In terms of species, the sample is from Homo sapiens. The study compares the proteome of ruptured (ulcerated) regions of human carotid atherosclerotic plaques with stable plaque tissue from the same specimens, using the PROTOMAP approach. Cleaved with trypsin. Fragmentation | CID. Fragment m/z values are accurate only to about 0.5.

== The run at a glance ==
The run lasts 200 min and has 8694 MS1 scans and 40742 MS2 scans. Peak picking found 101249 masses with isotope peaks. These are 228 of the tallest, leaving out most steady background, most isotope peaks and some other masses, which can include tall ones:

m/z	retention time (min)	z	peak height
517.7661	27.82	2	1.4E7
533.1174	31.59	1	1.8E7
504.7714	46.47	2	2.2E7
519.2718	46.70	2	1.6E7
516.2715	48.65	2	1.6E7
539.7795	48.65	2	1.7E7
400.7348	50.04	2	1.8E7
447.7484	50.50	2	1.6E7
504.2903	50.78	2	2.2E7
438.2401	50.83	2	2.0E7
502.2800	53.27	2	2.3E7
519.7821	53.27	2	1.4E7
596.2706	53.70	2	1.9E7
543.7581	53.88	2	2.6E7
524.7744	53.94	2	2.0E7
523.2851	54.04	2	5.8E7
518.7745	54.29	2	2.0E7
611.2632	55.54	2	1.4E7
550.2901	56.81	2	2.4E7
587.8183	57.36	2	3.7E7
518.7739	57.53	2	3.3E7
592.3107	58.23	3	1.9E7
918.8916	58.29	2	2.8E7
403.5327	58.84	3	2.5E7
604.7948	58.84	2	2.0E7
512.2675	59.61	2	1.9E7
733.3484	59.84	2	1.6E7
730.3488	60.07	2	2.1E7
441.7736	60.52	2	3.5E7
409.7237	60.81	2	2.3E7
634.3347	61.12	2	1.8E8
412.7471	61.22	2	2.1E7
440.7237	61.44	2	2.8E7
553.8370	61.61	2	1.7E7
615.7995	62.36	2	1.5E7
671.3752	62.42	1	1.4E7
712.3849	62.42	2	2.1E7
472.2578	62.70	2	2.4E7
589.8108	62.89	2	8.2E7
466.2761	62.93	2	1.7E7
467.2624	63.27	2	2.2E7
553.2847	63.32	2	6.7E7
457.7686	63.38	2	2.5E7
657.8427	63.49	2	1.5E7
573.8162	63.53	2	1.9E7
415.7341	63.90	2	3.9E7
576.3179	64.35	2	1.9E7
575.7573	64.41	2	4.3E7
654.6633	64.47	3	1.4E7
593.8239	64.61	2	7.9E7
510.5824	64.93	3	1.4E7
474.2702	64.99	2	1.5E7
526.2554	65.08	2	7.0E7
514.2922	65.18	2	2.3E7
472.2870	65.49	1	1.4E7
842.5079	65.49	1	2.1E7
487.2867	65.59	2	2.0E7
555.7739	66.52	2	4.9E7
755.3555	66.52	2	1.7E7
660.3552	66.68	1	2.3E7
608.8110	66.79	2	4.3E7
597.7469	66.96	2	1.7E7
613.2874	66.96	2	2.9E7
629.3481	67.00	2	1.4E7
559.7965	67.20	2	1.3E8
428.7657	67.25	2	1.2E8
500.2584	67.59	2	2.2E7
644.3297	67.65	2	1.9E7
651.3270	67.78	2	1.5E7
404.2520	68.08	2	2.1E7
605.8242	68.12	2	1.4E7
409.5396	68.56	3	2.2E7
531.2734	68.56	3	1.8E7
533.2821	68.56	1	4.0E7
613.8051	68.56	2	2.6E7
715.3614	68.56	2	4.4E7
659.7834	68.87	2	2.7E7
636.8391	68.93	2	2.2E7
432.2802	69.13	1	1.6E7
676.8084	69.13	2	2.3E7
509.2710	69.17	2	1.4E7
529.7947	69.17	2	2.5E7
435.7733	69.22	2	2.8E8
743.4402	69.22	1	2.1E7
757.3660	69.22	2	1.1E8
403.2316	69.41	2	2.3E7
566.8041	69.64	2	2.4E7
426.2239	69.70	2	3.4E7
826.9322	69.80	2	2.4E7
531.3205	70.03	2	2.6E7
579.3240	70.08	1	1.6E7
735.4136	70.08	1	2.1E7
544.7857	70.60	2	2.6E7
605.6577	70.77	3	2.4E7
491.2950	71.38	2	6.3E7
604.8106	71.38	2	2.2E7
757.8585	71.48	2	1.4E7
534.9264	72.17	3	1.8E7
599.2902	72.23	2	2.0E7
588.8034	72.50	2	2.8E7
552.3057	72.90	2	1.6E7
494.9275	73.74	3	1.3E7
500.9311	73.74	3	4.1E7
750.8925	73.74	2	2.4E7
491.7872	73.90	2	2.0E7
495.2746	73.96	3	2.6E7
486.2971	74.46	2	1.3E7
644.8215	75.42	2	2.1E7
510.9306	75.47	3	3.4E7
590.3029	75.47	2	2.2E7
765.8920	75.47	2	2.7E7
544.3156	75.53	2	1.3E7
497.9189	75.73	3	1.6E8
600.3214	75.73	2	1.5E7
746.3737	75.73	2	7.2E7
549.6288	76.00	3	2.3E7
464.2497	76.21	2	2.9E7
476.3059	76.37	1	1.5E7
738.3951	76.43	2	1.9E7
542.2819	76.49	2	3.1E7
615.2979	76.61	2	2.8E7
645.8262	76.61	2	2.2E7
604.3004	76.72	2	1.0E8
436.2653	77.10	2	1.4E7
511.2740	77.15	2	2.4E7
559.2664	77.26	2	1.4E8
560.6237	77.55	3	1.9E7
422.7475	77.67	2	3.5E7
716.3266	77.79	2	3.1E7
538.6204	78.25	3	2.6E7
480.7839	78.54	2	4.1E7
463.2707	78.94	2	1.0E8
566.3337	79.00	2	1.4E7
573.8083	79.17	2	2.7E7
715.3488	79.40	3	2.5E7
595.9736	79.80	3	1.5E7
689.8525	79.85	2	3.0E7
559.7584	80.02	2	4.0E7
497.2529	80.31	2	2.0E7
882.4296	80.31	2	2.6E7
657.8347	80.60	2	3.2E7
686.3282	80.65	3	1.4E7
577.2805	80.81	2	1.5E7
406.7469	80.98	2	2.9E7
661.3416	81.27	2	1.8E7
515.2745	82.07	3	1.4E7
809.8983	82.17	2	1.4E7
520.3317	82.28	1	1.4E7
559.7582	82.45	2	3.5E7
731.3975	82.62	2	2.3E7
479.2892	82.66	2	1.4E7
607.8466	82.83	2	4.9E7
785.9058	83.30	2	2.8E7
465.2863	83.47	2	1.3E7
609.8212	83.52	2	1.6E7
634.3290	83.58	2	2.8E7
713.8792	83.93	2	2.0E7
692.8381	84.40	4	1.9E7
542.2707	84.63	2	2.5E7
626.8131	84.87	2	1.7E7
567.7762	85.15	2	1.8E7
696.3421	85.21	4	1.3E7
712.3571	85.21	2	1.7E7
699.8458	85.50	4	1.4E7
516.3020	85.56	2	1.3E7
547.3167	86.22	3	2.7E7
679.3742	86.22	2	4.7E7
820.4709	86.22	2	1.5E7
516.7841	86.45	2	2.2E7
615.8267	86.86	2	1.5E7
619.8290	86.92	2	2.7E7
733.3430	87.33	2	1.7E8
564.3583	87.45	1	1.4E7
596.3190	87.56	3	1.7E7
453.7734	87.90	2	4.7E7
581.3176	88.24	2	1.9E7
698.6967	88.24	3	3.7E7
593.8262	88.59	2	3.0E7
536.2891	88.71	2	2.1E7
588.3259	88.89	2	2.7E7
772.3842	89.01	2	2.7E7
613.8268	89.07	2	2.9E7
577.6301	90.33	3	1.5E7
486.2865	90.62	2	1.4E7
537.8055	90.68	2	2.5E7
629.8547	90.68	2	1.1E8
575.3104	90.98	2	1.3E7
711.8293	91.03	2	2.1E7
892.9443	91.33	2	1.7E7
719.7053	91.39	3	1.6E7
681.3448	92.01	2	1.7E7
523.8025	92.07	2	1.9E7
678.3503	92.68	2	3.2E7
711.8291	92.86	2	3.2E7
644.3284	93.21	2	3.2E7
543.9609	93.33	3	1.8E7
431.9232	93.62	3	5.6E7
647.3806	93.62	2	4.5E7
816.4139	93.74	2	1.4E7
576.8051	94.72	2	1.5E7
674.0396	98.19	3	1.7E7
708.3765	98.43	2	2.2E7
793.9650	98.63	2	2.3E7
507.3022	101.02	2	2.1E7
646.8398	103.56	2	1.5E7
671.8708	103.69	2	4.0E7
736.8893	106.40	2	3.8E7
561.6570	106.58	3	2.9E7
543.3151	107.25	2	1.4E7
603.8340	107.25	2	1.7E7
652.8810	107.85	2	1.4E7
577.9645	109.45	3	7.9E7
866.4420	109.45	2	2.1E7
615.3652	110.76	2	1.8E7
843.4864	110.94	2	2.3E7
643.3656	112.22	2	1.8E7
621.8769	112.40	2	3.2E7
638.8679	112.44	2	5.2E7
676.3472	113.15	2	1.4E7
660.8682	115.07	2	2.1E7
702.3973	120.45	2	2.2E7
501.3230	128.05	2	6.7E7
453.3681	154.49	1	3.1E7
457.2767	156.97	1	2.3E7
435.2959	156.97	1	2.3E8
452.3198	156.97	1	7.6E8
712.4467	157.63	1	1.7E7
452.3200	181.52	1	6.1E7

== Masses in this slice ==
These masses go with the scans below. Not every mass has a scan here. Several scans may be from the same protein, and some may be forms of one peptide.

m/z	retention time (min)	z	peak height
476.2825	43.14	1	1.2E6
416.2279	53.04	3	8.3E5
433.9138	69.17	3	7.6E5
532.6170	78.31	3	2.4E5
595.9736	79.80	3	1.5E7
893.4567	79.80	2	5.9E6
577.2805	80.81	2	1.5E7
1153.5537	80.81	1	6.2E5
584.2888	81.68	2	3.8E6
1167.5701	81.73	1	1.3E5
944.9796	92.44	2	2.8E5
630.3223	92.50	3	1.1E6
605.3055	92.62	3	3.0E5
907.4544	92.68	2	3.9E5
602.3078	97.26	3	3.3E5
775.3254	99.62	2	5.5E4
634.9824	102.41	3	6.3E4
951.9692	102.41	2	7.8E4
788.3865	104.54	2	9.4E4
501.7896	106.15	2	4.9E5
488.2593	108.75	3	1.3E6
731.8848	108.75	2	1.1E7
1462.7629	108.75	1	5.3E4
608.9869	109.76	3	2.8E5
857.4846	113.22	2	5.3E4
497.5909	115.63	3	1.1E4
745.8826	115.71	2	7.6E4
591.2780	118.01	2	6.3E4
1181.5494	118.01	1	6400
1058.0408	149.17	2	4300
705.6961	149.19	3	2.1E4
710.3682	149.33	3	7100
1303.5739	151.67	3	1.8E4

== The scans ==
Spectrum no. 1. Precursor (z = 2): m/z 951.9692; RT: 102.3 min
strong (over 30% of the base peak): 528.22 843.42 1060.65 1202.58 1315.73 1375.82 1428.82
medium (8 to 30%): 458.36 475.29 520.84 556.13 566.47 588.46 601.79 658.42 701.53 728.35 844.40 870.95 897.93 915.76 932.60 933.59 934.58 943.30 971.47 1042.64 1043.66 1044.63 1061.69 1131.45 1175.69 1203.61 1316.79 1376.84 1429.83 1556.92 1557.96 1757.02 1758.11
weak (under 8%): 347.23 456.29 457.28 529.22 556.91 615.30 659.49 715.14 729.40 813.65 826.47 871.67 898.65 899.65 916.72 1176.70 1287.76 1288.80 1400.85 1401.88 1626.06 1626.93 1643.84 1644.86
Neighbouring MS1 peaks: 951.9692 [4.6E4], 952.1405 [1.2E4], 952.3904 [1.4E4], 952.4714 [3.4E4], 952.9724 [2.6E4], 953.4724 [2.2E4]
Match: (+27.99)-GNRGDSIDQC(+57.02)ALIQSIK - good
Protein: Collagen alpha-3(VI) chain (COL6A3, P12111)
Assignments: 347.23 -> y3; 475.29 -> y4; 588.46 -> y5; 701.53 -> y6; 932.60 -> y8; 1060.65 -> y9; 1175.69 -> y10; 1375.82 -> y12; 528.22 -> b5; 615.30 -> b6; 728.35 -> b7; 843.42 -> b8; 971.47 -> b9; 1131.45 -> b10; 566.47 -> b10(2+); 1202.58 -> b11; 601.79 -> b11(2+); 1315.73 -> b12; 658.42 -> b12(2+); 1428.82 -> b13; 715.14 -> b13(2+); 1556.92 -> b14; 1643.84 -> b15; 1757.02 -> b16; 457.28 -> y4-H2O; 458.36 -> y4-NH3; 1042.64 -> y9-H2O; 1043.66 -> y9-NH3; 826.47 -> b8-NH3; 943.30 -> parent-H2O(2+); 529.22 -> b5 isotope; 729.40 -> b7 isotope; 844.40 -> b8 isotope; 1044.63 -> y9-NH3 isotope; 1061.69 -> y9 isotope; 1176.70 -> y10 isotope; 1203.61 -> b11 isotope; 1316.79 -> b12 isotope; 1376.84 -> y12 isotope; 1429.83 -> b13 isotope; 1557.96 -> b14 isotope; 1644.86 -> b15 isotope; 1758.11 -> b16 isotope

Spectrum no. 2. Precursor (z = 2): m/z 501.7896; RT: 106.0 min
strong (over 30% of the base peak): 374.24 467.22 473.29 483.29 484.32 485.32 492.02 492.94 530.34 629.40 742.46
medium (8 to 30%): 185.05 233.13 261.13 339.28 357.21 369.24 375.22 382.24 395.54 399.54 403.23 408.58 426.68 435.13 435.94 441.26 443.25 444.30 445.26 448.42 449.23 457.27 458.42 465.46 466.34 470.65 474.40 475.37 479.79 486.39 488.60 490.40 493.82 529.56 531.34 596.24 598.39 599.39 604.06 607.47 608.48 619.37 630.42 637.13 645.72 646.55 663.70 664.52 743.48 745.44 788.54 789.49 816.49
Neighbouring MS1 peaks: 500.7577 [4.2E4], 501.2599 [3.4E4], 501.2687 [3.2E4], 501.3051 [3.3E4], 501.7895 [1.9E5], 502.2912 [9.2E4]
Match: PYIVGVAQR - firm
Protein: Collagen alpha-3(VI) chain (COL6A3, P12111)
Assignments: 473.29 -> y4; 530.34 -> y5; 629.40 -> y6; 742.46 -> y7; 261.13 -> b2; 233.13 -> a2; 357.21 -> y3-NH3 or b3-NH3; 374.24 -> y3 or b3; 531.34 -> y5 isotope; 630.42 -> y6 isotope; 743.48 -> y7 isotope

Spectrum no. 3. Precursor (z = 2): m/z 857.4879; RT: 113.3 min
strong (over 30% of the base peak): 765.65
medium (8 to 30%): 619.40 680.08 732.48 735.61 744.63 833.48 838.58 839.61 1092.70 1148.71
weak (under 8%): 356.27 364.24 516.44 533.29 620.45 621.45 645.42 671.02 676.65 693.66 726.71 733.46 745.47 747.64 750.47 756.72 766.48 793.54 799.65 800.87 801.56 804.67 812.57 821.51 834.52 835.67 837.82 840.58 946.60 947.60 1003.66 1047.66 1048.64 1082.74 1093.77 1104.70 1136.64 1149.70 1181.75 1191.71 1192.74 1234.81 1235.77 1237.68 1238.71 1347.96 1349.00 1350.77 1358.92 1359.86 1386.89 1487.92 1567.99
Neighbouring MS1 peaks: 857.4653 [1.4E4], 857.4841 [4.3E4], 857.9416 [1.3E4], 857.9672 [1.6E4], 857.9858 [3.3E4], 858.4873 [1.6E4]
Match: LLT(+27.99)PITTLTSEQIQK - fair; or (+27.99)-LLTPITTLTSEQIQK - speculative
Localization is not certain.
Protein: Collagen alpha-3(VI) chain (COL6A3, P12111)
Assignments, taking the likeliest candidate: 516.44 -> y4; 645.42 -> y5; 732.48 -> y6; 833.48 -> y7; 946.60 -> y8; 1047.66 -> y9; 1148.71 -> y10; 1358.92 -> y12; 680.08 -> y12(2+); 1487.92 -> y13; 744.63 -> y13(2+); 356.27 -> b3; 1567.99 -> b14; 735.61 -> y13-H2O(2+); 750.47 -> b7-H2O; 733.46 -> y6 isotope; 834.52 -> y7 isotope; 947.60 -> y8 isotope; 1048.64 -> y9 isotope; 1149.70 -> y10 isotope; 1359.86 -> y12 isotope

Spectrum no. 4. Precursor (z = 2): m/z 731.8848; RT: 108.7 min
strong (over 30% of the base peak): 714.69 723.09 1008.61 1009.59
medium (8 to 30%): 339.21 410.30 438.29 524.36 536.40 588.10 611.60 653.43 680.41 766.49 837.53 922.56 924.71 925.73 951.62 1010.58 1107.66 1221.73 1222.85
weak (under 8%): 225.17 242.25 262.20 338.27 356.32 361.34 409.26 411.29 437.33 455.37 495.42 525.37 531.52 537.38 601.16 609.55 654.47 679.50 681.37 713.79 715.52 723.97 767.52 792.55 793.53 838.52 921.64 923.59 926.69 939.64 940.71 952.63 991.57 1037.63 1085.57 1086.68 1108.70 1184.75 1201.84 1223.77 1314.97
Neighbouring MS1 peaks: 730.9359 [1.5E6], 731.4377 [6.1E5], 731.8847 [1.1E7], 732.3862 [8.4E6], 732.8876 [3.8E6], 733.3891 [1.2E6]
Match: QINVGNALEYVSR - firm
Protein: Collagen alpha-3(VI) chain (COL6A3, P12111)
Assignments: 262.20 -> y2; 361.34 -> y3; 524.36 -> y4; 653.43 -> y5; 766.49 -> y6; 837.53 -> y7; 951.62 -> y8; 1008.61 -> y9; 1107.66 -> y10; 1221.73 -> y11; 611.60 -> y11(2+); 242.25 -> b2; 356.32 -> b3; 455.37 -> b4; 939.64 -> b9; 1201.84 -> b11; 410.30 -> y7-H2O(2+); 991.57 -> y9-NH3; 225.17 -> b2-NH3; 338.27 -> b3-H2O; 339.21 -> b3-NH3; 437.33 -> b4-H2O; 438.29 -> b4-NH3; 495.42 -> b5-NH3; 679.50 -> b7-H2O; 680.41 -> b7-NH3; 792.55 -> b8-H2O; 793.53 -> b8-NH3; 921.64 -> b9-H2O; 922.56 -> b9-NH3; 1085.57 -> b10-NH3; 1184.75 -> b11-NH3; 723.09 -> parent-H2O(2+); 525.37 -> y4 isotope; 654.47 -> y5 isotope; 681.37 -> b7-NH3 isotope; 767.52 -> y6 isotope; 838.52 -> y7 isotope; 923.59 -> b9-NH3 isotope; 952.63 -> y8 isotope; 1009.59 -> y9 isotope; 1086.68 -> b10-NH3 isotope; 1108.70 -> y10 isotope; 1222.85 -> y11 isotope

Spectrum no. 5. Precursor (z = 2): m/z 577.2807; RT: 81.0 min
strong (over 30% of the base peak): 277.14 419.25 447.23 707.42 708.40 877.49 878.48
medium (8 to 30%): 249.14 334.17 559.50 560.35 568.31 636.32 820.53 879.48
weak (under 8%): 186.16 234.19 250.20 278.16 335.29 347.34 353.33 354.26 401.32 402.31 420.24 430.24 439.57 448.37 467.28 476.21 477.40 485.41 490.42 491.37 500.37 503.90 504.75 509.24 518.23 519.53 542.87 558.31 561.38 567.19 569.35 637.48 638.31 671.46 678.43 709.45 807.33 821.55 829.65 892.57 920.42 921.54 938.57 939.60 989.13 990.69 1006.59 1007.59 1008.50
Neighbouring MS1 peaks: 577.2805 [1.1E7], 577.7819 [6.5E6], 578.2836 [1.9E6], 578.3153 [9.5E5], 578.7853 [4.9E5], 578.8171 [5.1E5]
Match: FEGIAC(+57.02)EISK - firm
Protein: Complement component C9 (C9, P02748)
Assignments: 234.19 -> y2; 476.21 -> y4; 636.32 -> y5; 707.42 -> y6; 820.53 -> y7; 877.49 -> y8; 1006.59 -> y9; 503.90 -> y9(2+); 277.14 -> b2; 334.17 -> b3; 447.23 -> b4; 518.23 -> b5; 807.33 -> b7; 920.42 -> b8; 1007.59 -> b9; 249.14 -> a2; 419.25 -> a4; 568.31 -> parent-H2O(2+); 448.37 -> b4 isotope; 477.40 -> y4 isotope; 637.48 -> y5 isotope; 708.40 -> y6 isotope; 821.55 -> y7 isotope; 878.48 -> y8 isotope; 921.54 -> b8 isotope; 1008.50 -> b9 isotope

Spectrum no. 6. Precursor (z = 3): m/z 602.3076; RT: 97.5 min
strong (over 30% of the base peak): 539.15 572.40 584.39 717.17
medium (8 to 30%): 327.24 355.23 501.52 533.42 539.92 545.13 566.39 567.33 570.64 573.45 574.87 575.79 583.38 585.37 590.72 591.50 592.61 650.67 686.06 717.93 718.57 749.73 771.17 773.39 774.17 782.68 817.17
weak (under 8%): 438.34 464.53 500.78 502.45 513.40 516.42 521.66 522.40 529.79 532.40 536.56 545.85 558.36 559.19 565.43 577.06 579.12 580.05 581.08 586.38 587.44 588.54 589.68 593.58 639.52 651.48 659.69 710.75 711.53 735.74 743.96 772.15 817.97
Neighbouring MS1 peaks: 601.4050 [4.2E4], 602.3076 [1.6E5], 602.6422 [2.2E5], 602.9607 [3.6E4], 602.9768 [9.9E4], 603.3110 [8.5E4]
Match: GDSIDQC(+71.04)ALIQSIKDK - speculative
Protein: Collagen alpha-3(VI) chain (COL6A3, P12111), if the peptide is right
Assignments: 718.57 -> y6; 717.17 -> y12(2+); 817.17 -> y14(2+); 545.13 -> y14(3+); 572.40 -> y5-H2O; 355.23 -> b4-H2O; 773.39 -> y13(2+) or b7-NH3; 573.45 -> y5-H2O isotope

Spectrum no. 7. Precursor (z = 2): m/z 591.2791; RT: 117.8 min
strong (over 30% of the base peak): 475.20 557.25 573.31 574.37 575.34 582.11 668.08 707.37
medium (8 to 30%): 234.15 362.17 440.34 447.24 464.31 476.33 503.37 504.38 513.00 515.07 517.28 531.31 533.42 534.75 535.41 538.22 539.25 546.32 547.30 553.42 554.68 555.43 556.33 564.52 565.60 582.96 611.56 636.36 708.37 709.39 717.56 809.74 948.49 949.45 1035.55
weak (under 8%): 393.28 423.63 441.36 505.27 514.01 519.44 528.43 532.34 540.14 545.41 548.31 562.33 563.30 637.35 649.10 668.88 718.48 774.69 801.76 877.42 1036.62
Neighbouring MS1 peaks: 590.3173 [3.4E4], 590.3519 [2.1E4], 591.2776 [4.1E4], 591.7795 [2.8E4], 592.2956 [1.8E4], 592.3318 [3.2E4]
Against scan 5, this peptide measures about 28.00 Da heavier. Shared peaks include scan 5's y2, y4, y5, y6 and y8. Shifted by that mass: that scan's b3 to 362.17, b4 to 475.20, b5 to 546.32, b8 to 948.49, b9 to 1035.55.
Match: (+27.99)-FEGIAC(+57.02)EISK - good
Protein: Complement component C9 (C9, P02748)
Assignments: 234.15 -> y2; 476.33 -> y4; 636.36 -> y5; 707.37 -> y6; 877.42 -> y8; 362.17 -> b3; 475.20 -> b4; 546.32 -> b5; 948.49 -> b8; 1035.55 -> b9; 528.43 -> b5-H2O; 447.24 -> a4; 582.11 -> parent-H2O(2+); 547.30 -> b5 isotope; 637.35 -> y5 isotope; 708.37 -> y6 isotope; 949.45 -> b8 isotope; 1036.62 -> b9 isotope

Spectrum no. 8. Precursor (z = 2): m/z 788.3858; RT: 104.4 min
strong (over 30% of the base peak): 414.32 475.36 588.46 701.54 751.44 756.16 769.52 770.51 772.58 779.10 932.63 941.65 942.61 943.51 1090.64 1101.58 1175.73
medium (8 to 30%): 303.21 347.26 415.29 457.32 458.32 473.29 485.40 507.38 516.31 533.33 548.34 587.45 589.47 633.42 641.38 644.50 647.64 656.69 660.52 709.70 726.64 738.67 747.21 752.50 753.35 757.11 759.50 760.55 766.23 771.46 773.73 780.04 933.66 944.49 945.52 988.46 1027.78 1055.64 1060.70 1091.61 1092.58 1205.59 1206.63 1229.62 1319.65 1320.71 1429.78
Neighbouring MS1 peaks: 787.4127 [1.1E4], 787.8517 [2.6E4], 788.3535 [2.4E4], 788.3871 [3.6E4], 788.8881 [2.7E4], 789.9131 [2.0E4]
Relative to scan 1, this peptide measures about 327.17 Da lighter. Shared peaks include scan 1's y3, y4, y5, y6, y8, y9 and y10. Shifted by that mass: that scan's b8 to 516.31 (b5 here), b12 to 988.46 (b9 here), b13 to 1101.58 (b10 here), b14 to 1229.62 (b11 here), b16 to 1429.78 (b13 here).
Match: (+27.99)-GDSIDQC(+57.02)ALIQSIK - fair; or GDS(+27.99)IDQC(+57.02)ALIQSIK - speculative
Localization is not certain.
Protein: Collagen alpha-3(VI) chain (COL6A3, P12111)
Assignments, taking the likeliest candidate: 347.26 -> y3; 475.36 -> y4; 588.46 -> y5; 701.54 -> y6; 772.58 -> y7; 932.63 -> y8; 1060.70 -> y9; 1175.73 -> y10; 516.31 -> b5; 988.46 -> b9; 1101.58 -> b10; 1229.62 -> b11; 1429.78 -> b13; 457.32 -> y4-H2O; 458.32 -> y4-NH3; 779.10 -> parent-H2O(2+); 589.47 -> y5 isotope; 773.73 -> y7 isotope; 933.66 -> y8 isotope

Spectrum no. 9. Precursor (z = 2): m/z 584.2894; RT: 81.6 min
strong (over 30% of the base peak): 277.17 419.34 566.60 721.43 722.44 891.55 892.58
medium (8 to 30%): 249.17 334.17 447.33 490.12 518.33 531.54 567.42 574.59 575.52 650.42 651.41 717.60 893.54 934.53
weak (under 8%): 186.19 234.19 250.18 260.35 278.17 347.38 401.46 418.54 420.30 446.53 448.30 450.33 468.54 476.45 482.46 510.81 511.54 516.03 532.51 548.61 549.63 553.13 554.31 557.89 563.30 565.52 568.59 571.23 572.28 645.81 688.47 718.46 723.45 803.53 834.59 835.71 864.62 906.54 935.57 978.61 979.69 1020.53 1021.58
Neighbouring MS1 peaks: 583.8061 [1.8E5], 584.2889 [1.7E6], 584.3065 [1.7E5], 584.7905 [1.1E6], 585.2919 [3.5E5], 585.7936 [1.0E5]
Relative to scan 5, the neutral mass is about 14.02 Da heavier. Recurring here: that scan's b2, b3, b4, b5, y2 and y4. Moved by the same mass: that scan's b8 to 934.53, b9 to 1021.58, y5 to 650.42, y6 to 721.43, y7 to 834.59.
Match: FEGIAC(+71.04)EISK - good
Protein: Complement component C9 (C9, P02748)
Assignments: 234.19 -> y2; 347.38 -> y3; 476.45 -> y4; 650.42 -> y5; 721.43 -> y6; 834.59 -> y7; 891.55 -> y8; 1020.53 -> y9; 510.81 -> y9(2+); 277.17 -> b2; 334.17 -> b3; 447.33 -> b4; 518.33 -> b5; 934.53 -> b8; 1021.58 -> b9; 249.17 -> a2; 419.34 -> a4; 906.54 -> a8; 575.52 -> parent-H2O(2+); 448.30 -> b4 isotope; 651.41 -> y5 isotope; 722.44 -> y6 isotope; 835.71 -> y7 isotope; 892.58 -> y8 isotope; 935.57 -> b8 isotope

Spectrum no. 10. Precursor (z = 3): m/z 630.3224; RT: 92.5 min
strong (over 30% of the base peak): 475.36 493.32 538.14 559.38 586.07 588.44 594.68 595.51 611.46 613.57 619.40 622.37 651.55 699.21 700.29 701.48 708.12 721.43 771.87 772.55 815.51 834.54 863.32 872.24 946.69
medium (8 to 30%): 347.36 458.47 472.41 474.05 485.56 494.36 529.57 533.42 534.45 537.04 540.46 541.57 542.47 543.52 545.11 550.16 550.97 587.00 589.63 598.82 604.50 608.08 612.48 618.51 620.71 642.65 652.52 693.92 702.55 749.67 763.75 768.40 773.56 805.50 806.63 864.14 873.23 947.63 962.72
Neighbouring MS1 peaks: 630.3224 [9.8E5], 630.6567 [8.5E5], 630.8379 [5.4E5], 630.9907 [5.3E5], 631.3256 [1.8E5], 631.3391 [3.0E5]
Compared with scan 1, this peptide measures about 13.98 Da lighter. The peaks in common include that scan's y3, y4, y5 and y6. Moved by the same mass, divided by the ion's charge: scan 1's b10(2+) to 559.38, b12(2+) to 651.55, b13(2+) to 708.12.
Match: GNRGDSIDQC(+71.04)ALIQSIK - good
Protein: Collagen alpha-3(VI) chain (COL6A3, P12111)
Assignments: 347.36 -> y3; 475.36 -> y4; 588.44 -> y5; 701.48 -> y6; 772.55 -> y7; 946.69 -> y8; 474.05 -> y8(2+); 538.14 -> y9(2+); 595.51 -> y10(2+); 611.46 -> y16(3+); 472.41 -> b9(2+); 559.38 -> b10(2+); 651.55 -> b12(2+); 708.12 -> b13(2+); 771.87 -> b14(2+); 872.24 -> b16(2+); 815.51 -> b15(2+) or b8; 589.63 -> y5 isotope; 702.55 -> y6 isotope; 773.56 -> y7 isotope; 947.63 -> y8 isotope

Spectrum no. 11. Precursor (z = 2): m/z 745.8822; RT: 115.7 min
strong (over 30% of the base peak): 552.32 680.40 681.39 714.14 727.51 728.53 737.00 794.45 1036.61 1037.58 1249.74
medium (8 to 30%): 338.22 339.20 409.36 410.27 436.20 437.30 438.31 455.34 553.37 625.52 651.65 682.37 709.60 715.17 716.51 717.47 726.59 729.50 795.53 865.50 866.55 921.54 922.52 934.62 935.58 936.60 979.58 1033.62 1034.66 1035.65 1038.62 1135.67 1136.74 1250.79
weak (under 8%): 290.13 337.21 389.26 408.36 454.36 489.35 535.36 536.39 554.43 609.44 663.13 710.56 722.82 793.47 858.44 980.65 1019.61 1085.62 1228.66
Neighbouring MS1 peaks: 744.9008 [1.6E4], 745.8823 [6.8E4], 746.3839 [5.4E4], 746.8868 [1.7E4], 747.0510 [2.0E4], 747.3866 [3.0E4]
Against scan 4, this peptide measures about 27.99 Da heavier. Shared peaks include scan 4's b4. Moved by the same mass: that scan's y2 to 290.13, y3 to 389.26, y4 to 552.32, y5 to 681.39, y6 to 794.45.
Match: QINVGNALEYVS(+27.99)R - good
Protein: Collagen alpha-3(VI) chain (COL6A3, P12111)
Assignments: 290.13 -> y2; 389.26 -> y3; 552.32 -> y4; 681.39 -> y5; 794.45 -> y6; 865.50 -> y7; 979.58 -> y8; 1036.61 -> y9; 1135.67 -> y10; 1249.74 -> y11; 625.52 -> y11(2+); 455.34 -> b4; 535.36 -> y4-NH3; 1019.61 -> y9-NH3; 338.22 -> b3-H2O; 339.20 -> b3-NH3; 437.30 -> b4-H2O; 438.31 -> b4-NH3; 609.44 -> b6-NH3; 680.40 -> b7-NH3; 793.47 -> b8-NH3; 921.54 -> b9-H2O; 922.52 -> b9-NH3; 1085.62 -> b10-NH3; 737.00 -> parent-H2O(2+); 553.37 -> y4 isotope; 682.37 -> y5 isotope; 795.53 -> y6 isotope; 866.55 -> y7 isotope; 980.65 -> y8 isotope; 1037.58 -> y9 isotope; 1136.74 -> y10 isotope; 1250.79 -> y11 isotope

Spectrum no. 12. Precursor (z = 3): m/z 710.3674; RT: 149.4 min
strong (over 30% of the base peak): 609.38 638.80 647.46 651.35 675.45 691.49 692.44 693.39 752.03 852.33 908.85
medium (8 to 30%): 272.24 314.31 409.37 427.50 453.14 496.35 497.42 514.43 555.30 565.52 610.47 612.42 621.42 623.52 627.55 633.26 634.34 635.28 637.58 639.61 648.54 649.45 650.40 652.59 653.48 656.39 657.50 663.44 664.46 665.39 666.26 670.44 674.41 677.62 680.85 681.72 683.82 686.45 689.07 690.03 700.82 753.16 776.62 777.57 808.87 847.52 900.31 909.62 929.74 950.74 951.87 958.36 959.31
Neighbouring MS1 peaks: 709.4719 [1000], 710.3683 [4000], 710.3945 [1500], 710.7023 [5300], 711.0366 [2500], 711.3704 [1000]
Match: DVVLSIVNDLTIAESNC(+71.04)PR - fair
Protein: Collagen alpha-3(VI) chain (COL6A3, P12111), if the peptide is right
Assignments: 272.24 -> y2; 647.46 -> y5; 847.52 -> y7; 752.03 -> y13(2+); 808.87 -> y14(2+); 852.33 -> y15(2+); 908.85 -> y16(2+); 958.36 -> y17(2+); 314.31 -> b3; 427.50 -> b4; 514.43 -> b5; 627.55 -> b6; 677.62 -> b13(2+); 929.74 -> b17(2+); 409.37 -> b4-H2O; 776.62 -> y6 or b15-H2O(2+); 648.54 -> y5 isotope

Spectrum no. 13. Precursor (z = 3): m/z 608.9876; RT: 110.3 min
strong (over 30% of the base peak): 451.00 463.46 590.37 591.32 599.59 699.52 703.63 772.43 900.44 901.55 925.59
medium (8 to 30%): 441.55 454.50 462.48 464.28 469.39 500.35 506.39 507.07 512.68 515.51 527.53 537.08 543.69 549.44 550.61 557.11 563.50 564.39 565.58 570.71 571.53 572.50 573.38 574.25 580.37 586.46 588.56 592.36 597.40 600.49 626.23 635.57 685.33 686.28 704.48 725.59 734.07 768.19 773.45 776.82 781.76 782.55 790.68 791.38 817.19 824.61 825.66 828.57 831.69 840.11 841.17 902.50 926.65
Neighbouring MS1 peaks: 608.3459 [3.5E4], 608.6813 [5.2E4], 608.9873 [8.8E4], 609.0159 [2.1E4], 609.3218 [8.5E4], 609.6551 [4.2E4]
Match: (+27.99)-FDEHQSKPEILNLVK - good
Protein: Collagen alpha-3(VI) chain (COL6A3, P12111)
Assignments: 586.46 -> y5; 699.52 -> y6; 828.57 -> y7; 925.59 -> y8; 463.46 -> y8(2+); 703.63 -> y12(2+); 768.19 -> y13(2+); 825.66 -> y14(2+); 685.33 -> b5; 772.43 -> b6; 900.44 -> b7; 451.00 -> b7(2+); 734.07 -> b12(2+); 790.68 -> b13(2+); 840.11 -> b14(2+); 686.28 -> b5 isotope; 773.45 -> b6 isotope; 901.55 -> b7 isotope; 926.65 -> y8 isotope

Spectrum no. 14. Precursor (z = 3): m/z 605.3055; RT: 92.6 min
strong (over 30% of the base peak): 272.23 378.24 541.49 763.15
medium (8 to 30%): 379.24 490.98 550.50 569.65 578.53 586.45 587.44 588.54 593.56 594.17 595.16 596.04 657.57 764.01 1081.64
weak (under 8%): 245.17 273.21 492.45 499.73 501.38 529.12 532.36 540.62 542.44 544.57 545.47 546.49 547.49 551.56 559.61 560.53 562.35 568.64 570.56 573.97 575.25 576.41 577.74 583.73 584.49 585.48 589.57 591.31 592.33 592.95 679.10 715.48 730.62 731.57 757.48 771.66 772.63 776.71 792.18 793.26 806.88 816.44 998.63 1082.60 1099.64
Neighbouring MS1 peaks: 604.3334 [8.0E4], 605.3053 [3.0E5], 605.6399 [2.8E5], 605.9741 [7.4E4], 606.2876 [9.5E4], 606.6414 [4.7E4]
Match: (+27.99)-NIDRTELQTITNDPR - good
Protein: Collagen alpha-3(VI) chain (COL6A3, P12111)
Assignments: 272.23 -> y2; 501.38 -> y4; 715.48 -> y6; 816.44 -> y7; 594.17 -> y10(2+); 757.48 -> b6; 998.63 -> b8; 499.73 -> b8(2+); 1099.64 -> b9; 550.50 -> b9(2+); 657.57 -> b11(2+); 490.98 -> b8-H2O(2+); 1081.64 -> b9-H2O; 541.49 -> b9-H2O(2+); 763.15 -> b13-H2O(2+); 1082.60 -> b9-H2O isotope

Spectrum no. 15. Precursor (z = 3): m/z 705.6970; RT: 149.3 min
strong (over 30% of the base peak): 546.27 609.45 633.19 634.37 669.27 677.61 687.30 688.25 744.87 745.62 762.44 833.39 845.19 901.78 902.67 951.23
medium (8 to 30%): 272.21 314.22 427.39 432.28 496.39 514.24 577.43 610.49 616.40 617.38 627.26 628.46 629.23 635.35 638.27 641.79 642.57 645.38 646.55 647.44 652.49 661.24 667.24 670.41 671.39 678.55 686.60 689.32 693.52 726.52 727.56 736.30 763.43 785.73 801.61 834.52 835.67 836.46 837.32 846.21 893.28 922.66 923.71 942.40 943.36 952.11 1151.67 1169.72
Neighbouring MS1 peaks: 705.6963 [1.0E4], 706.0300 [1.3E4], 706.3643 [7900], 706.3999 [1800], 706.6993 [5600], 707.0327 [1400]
Match: DVVLSIVNDLTIAESNC(+57.02)PR - firm
Protein: Collagen alpha-3(VI) chain (COL6A3, P12111)
Assignments: 272.21 -> y2; 432.28 -> y3; 546.27 -> y4; 762.44 -> y6; 833.39 -> y7; 638.27 -> y11(2+); 744.87 -> y13(2+); 801.61 -> y14(2+); 845.19 -> y15(2+); 901.78 -> y16(2+); 951.23 -> y17(2+); 314.22 -> b3; 427.39 -> b4; 514.24 -> b5; 726.52 -> b7; 1169.72 -> b11; 677.61 -> b13(2+); 785.73 -> b15(2+); 922.66 -> b17(2+); 1151.67 -> b11-H2O; 633.19 -> y5 or b12-H2O(2+); 763.43 -> y6 isotope; 834.52 -> y7 isotope

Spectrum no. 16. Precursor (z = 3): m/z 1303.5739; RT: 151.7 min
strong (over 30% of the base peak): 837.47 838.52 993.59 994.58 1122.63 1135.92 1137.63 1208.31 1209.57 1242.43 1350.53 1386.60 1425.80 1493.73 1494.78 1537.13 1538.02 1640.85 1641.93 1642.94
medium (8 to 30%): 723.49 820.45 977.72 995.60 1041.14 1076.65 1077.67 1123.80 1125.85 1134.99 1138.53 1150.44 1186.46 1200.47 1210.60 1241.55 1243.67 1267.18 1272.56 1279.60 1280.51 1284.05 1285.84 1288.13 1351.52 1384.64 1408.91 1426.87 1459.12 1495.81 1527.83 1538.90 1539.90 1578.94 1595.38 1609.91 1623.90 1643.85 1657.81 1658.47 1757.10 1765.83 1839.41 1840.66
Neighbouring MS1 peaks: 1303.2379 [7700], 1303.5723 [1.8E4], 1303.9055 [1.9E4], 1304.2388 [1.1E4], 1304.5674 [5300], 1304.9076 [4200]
Match: C(+57.02)PC(+57.02)C(+57.02)YGPLEC(+57.02)PVFPTELAFALDTSEGVNQDTFGR as its M+1 isotope - tentative
Protein: Collagen alpha-3(VI) chain (COL6A3, P12111), if the peptide is right
Assignments: 723.49 -> y6; 837.47 -> y7; 993.59 -> y9; 1122.63 -> y10; 1209.57 -> y11; 1425.80 -> y13; 1609.91 -> y15; 1134.99 -> y21(2+); 1208.31 -> y22(2+); 1386.60 -> y25(2+); 1137.63 -> b9; 1493.73 -> b12; 1640.85 -> b13; 1041.14 -> b17(2+); 1076.65 -> b18(2+); 1150.44 -> b19(2+); 1242.43 -> b21(2+); 1350.53 -> b23(2+); 820.45 -> y7-NH3; 1125.85 -> y21-H2O(2+); 1279.60 -> b10-H2O; 838.52 -> y7 isotope; 994.58 -> y9 isotope; 1123.80 -> y10 isotope; 1138.53 -> b9 isotope; 1210.60 -> y11 isotope; 1426.87 -> y13 isotope; 1494.78 -> b12 isotope; 1641.93 -> b13 isotope

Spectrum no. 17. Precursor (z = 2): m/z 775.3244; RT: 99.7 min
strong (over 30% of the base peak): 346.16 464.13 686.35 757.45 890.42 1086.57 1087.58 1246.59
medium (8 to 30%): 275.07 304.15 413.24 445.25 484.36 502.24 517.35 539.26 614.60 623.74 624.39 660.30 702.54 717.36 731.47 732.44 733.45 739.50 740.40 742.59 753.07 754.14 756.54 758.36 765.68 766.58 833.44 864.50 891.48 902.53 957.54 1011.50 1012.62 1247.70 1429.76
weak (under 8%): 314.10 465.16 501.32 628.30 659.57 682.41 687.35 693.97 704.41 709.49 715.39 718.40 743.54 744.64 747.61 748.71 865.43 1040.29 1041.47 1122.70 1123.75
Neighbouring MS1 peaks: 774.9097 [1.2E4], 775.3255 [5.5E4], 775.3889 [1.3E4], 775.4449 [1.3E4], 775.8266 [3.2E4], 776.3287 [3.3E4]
Match: C(+57.02)E(+14.02)C(+57.02)PVGFFYNDK - good
Protein: Fibrillin-1 (FBN1, P35555)
Assignments: 539.26 -> y4; 686.35 -> y5; 833.44 -> y6; 890.42 -> y7; 1086.57 -> y9; 1246.59 -> y10; 623.74 -> y10(2+); 304.15 -> b2; 464.13 -> b3; 660.30 -> b5; 717.36 -> b6; 864.50 -> b7; 1011.50 -> b8; 766.58 -> parent-H2O(2+); 465.16 -> b3 isotope; 687.35 -> y5 isotope; 865.43 -> b7 isotope; 891.48 -> y7 isotope; 1012.62 -> b8 isotope; 1087.58 -> y9 isotope; 1247.70 -> y10 isotope

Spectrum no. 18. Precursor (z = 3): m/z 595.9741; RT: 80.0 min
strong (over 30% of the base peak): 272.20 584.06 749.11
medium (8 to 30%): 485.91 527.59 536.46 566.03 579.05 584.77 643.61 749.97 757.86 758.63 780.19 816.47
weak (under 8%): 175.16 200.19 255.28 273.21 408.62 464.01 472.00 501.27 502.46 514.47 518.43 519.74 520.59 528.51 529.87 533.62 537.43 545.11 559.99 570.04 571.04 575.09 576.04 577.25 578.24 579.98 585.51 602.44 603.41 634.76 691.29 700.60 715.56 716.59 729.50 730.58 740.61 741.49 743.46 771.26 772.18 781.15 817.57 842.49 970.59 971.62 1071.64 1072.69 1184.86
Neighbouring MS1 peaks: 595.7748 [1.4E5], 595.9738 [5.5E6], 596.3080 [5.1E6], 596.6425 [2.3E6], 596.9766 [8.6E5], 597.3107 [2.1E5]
Compared with scan 14, this peptide measures about 27.99 Da lighter. Shared peaks include scan 14's y2, y4, y6 and y7. Shifted by that mass, divided by the ion's charge: scan 14's b6 to 729.50, b8 to 970.59, b8(2+) to 485.91, b9 to 1071.64, b9(2+) to 536.46.
Match: NIDRTELQTITNDPR - firm
Protein: Collagen alpha-3(VI) chain (COL6A3, P12111)
Assignments: 175.16 -> y1; 272.20 -> y2; 501.27 -> y4; 602.44 -> y5; 715.56 -> y6; 816.47 -> y7; 780.19 -> y13(2+); 729.50 -> b6; 842.49 -> b7; 970.59 -> b8; 485.91 -> b8(2+); 1071.64 -> b9; 536.46 -> b9(2+); 643.61 -> b11(2+); 700.60 -> b12(2+); 757.86 -> b13(2+); 527.59 -> b9-H2O(2+); 584.06 -> b10-H2O(2+); 749.11 -> b13-H2O(2+); 200.19 -> a2; 584.77 -> y10-H2O(2+) or b10-NH3(2+); 502.46 -> y4 isotope; 716.59 -> y6 isotope; 817.57 -> y7 isotope; 971.62 -> b8 isotope; 1072.69 -> b9 isotope

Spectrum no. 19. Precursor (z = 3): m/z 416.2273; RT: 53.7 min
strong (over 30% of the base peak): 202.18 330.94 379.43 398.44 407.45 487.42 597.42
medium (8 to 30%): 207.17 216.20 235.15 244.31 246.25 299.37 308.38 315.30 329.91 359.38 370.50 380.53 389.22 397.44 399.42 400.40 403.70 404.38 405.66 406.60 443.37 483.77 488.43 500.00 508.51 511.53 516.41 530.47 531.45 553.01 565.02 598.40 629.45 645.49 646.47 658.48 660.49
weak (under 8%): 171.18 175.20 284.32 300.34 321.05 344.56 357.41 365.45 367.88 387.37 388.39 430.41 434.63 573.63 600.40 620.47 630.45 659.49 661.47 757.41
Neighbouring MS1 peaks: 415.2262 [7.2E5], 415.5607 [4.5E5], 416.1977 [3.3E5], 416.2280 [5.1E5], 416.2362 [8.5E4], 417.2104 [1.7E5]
Match: not identified

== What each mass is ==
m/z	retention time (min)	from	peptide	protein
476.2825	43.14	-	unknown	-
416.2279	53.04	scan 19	unknown	-
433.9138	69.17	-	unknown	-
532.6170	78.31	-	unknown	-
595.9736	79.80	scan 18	NIDRTELQTITNDPR	COL6A3
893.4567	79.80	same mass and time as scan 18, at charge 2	NIDRTELQTITNDPR	COL6A3
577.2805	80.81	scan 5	FEGIAC(+57.02)EISK	C9
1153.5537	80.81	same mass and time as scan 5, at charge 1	FEGIAC(+57.02)EISK	C9
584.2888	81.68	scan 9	FEGIAC(+71.04)EISK	C9
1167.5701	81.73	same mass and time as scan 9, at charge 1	FEGIAC(+71.04)EISK	C9
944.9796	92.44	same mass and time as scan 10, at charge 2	GNRGDSIDQC(+71.04)ALIQSIK	COL6A3
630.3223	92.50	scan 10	GNRGDSIDQC(+71.04)ALIQSIK	COL6A3
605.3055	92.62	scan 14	(+27.99)-NIDRTELQTITNDPR	COL6A3
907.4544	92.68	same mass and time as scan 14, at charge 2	(+27.99)-NIDRTELQTITNDPR	COL6A3
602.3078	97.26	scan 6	GDSIDQC(+71.04)ALIQSIKDK (only a guess)	COL6A3, if the peptide is right
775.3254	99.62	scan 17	C(+57.02)E(+14.02)C(+57.02)PVGFFYNDK	FBN1
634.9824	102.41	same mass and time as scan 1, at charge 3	(+27.99)-GNRGDSIDQC(+57.02)ALIQSIK	COL6A3
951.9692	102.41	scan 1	(+27.99)-GNRGDSIDQC(+57.02)ALIQSIK	COL6A3
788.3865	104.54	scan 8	(+27.99)-GDSIDQC(+57.02)ALIQSIK (site uncertain)	COL6A3
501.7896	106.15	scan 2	PYIVGVAQR	COL6A3
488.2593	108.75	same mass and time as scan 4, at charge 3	QINVGNALEYVSR	COL6A3
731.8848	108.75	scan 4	QINVGNALEYVSR	COL6A3
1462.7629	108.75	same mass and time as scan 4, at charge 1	QINVGNALEYVSR	COL6A3
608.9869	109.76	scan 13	(+27.99)-FDEHQSKPEILNLVK	COL6A3
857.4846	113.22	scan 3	LLT(+27.99)PITTLTSEQIQK (site uncertain)	COL6A3
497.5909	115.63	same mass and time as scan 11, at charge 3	QINVGNALEYVS(+27.99)R	COL6A3
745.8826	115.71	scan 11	QINVGNALEYVS(+27.99)R	COL6A3
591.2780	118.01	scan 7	(+27.99)-FEGIAC(+57.02)EISK	C9
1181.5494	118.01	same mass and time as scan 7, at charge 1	(+27.99)-FEGIAC(+57.02)EISK	C9
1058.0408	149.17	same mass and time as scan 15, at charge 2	DVVLSIVNDLTIAESNC(+57.02)PR	COL6A3
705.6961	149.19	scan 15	DVVLSIVNDLTIAESNC(+57.02)PR	COL6A3
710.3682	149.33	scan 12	DVVLSIVNDLTIAESNC(+71.04)PR (uncertain)	COL6A3, if the peptide is right
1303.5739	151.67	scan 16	C(+57.02)PC(+57.02)C(+57.02)YGPLEC(+57.02)PVFPTELAFALDTSEGVNQDTFGR as its M+1 isotope (only a guess)	COL6A3, if the peptide is right

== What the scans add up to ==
- Scans 1, 2, 3, 4, 8, 10, 11, 13, 14, 15 and 18: 8 peptides of Collagen alpha-3(VI) chain (COL6A3, P12111). These scans cover residues 417-425, 890-904, 1309-1321, 1404-1418, 1577-1591, 2368-2384 and 2423-2441 of its 3177 residues. Scans 6, 12 and 16 may belong here too.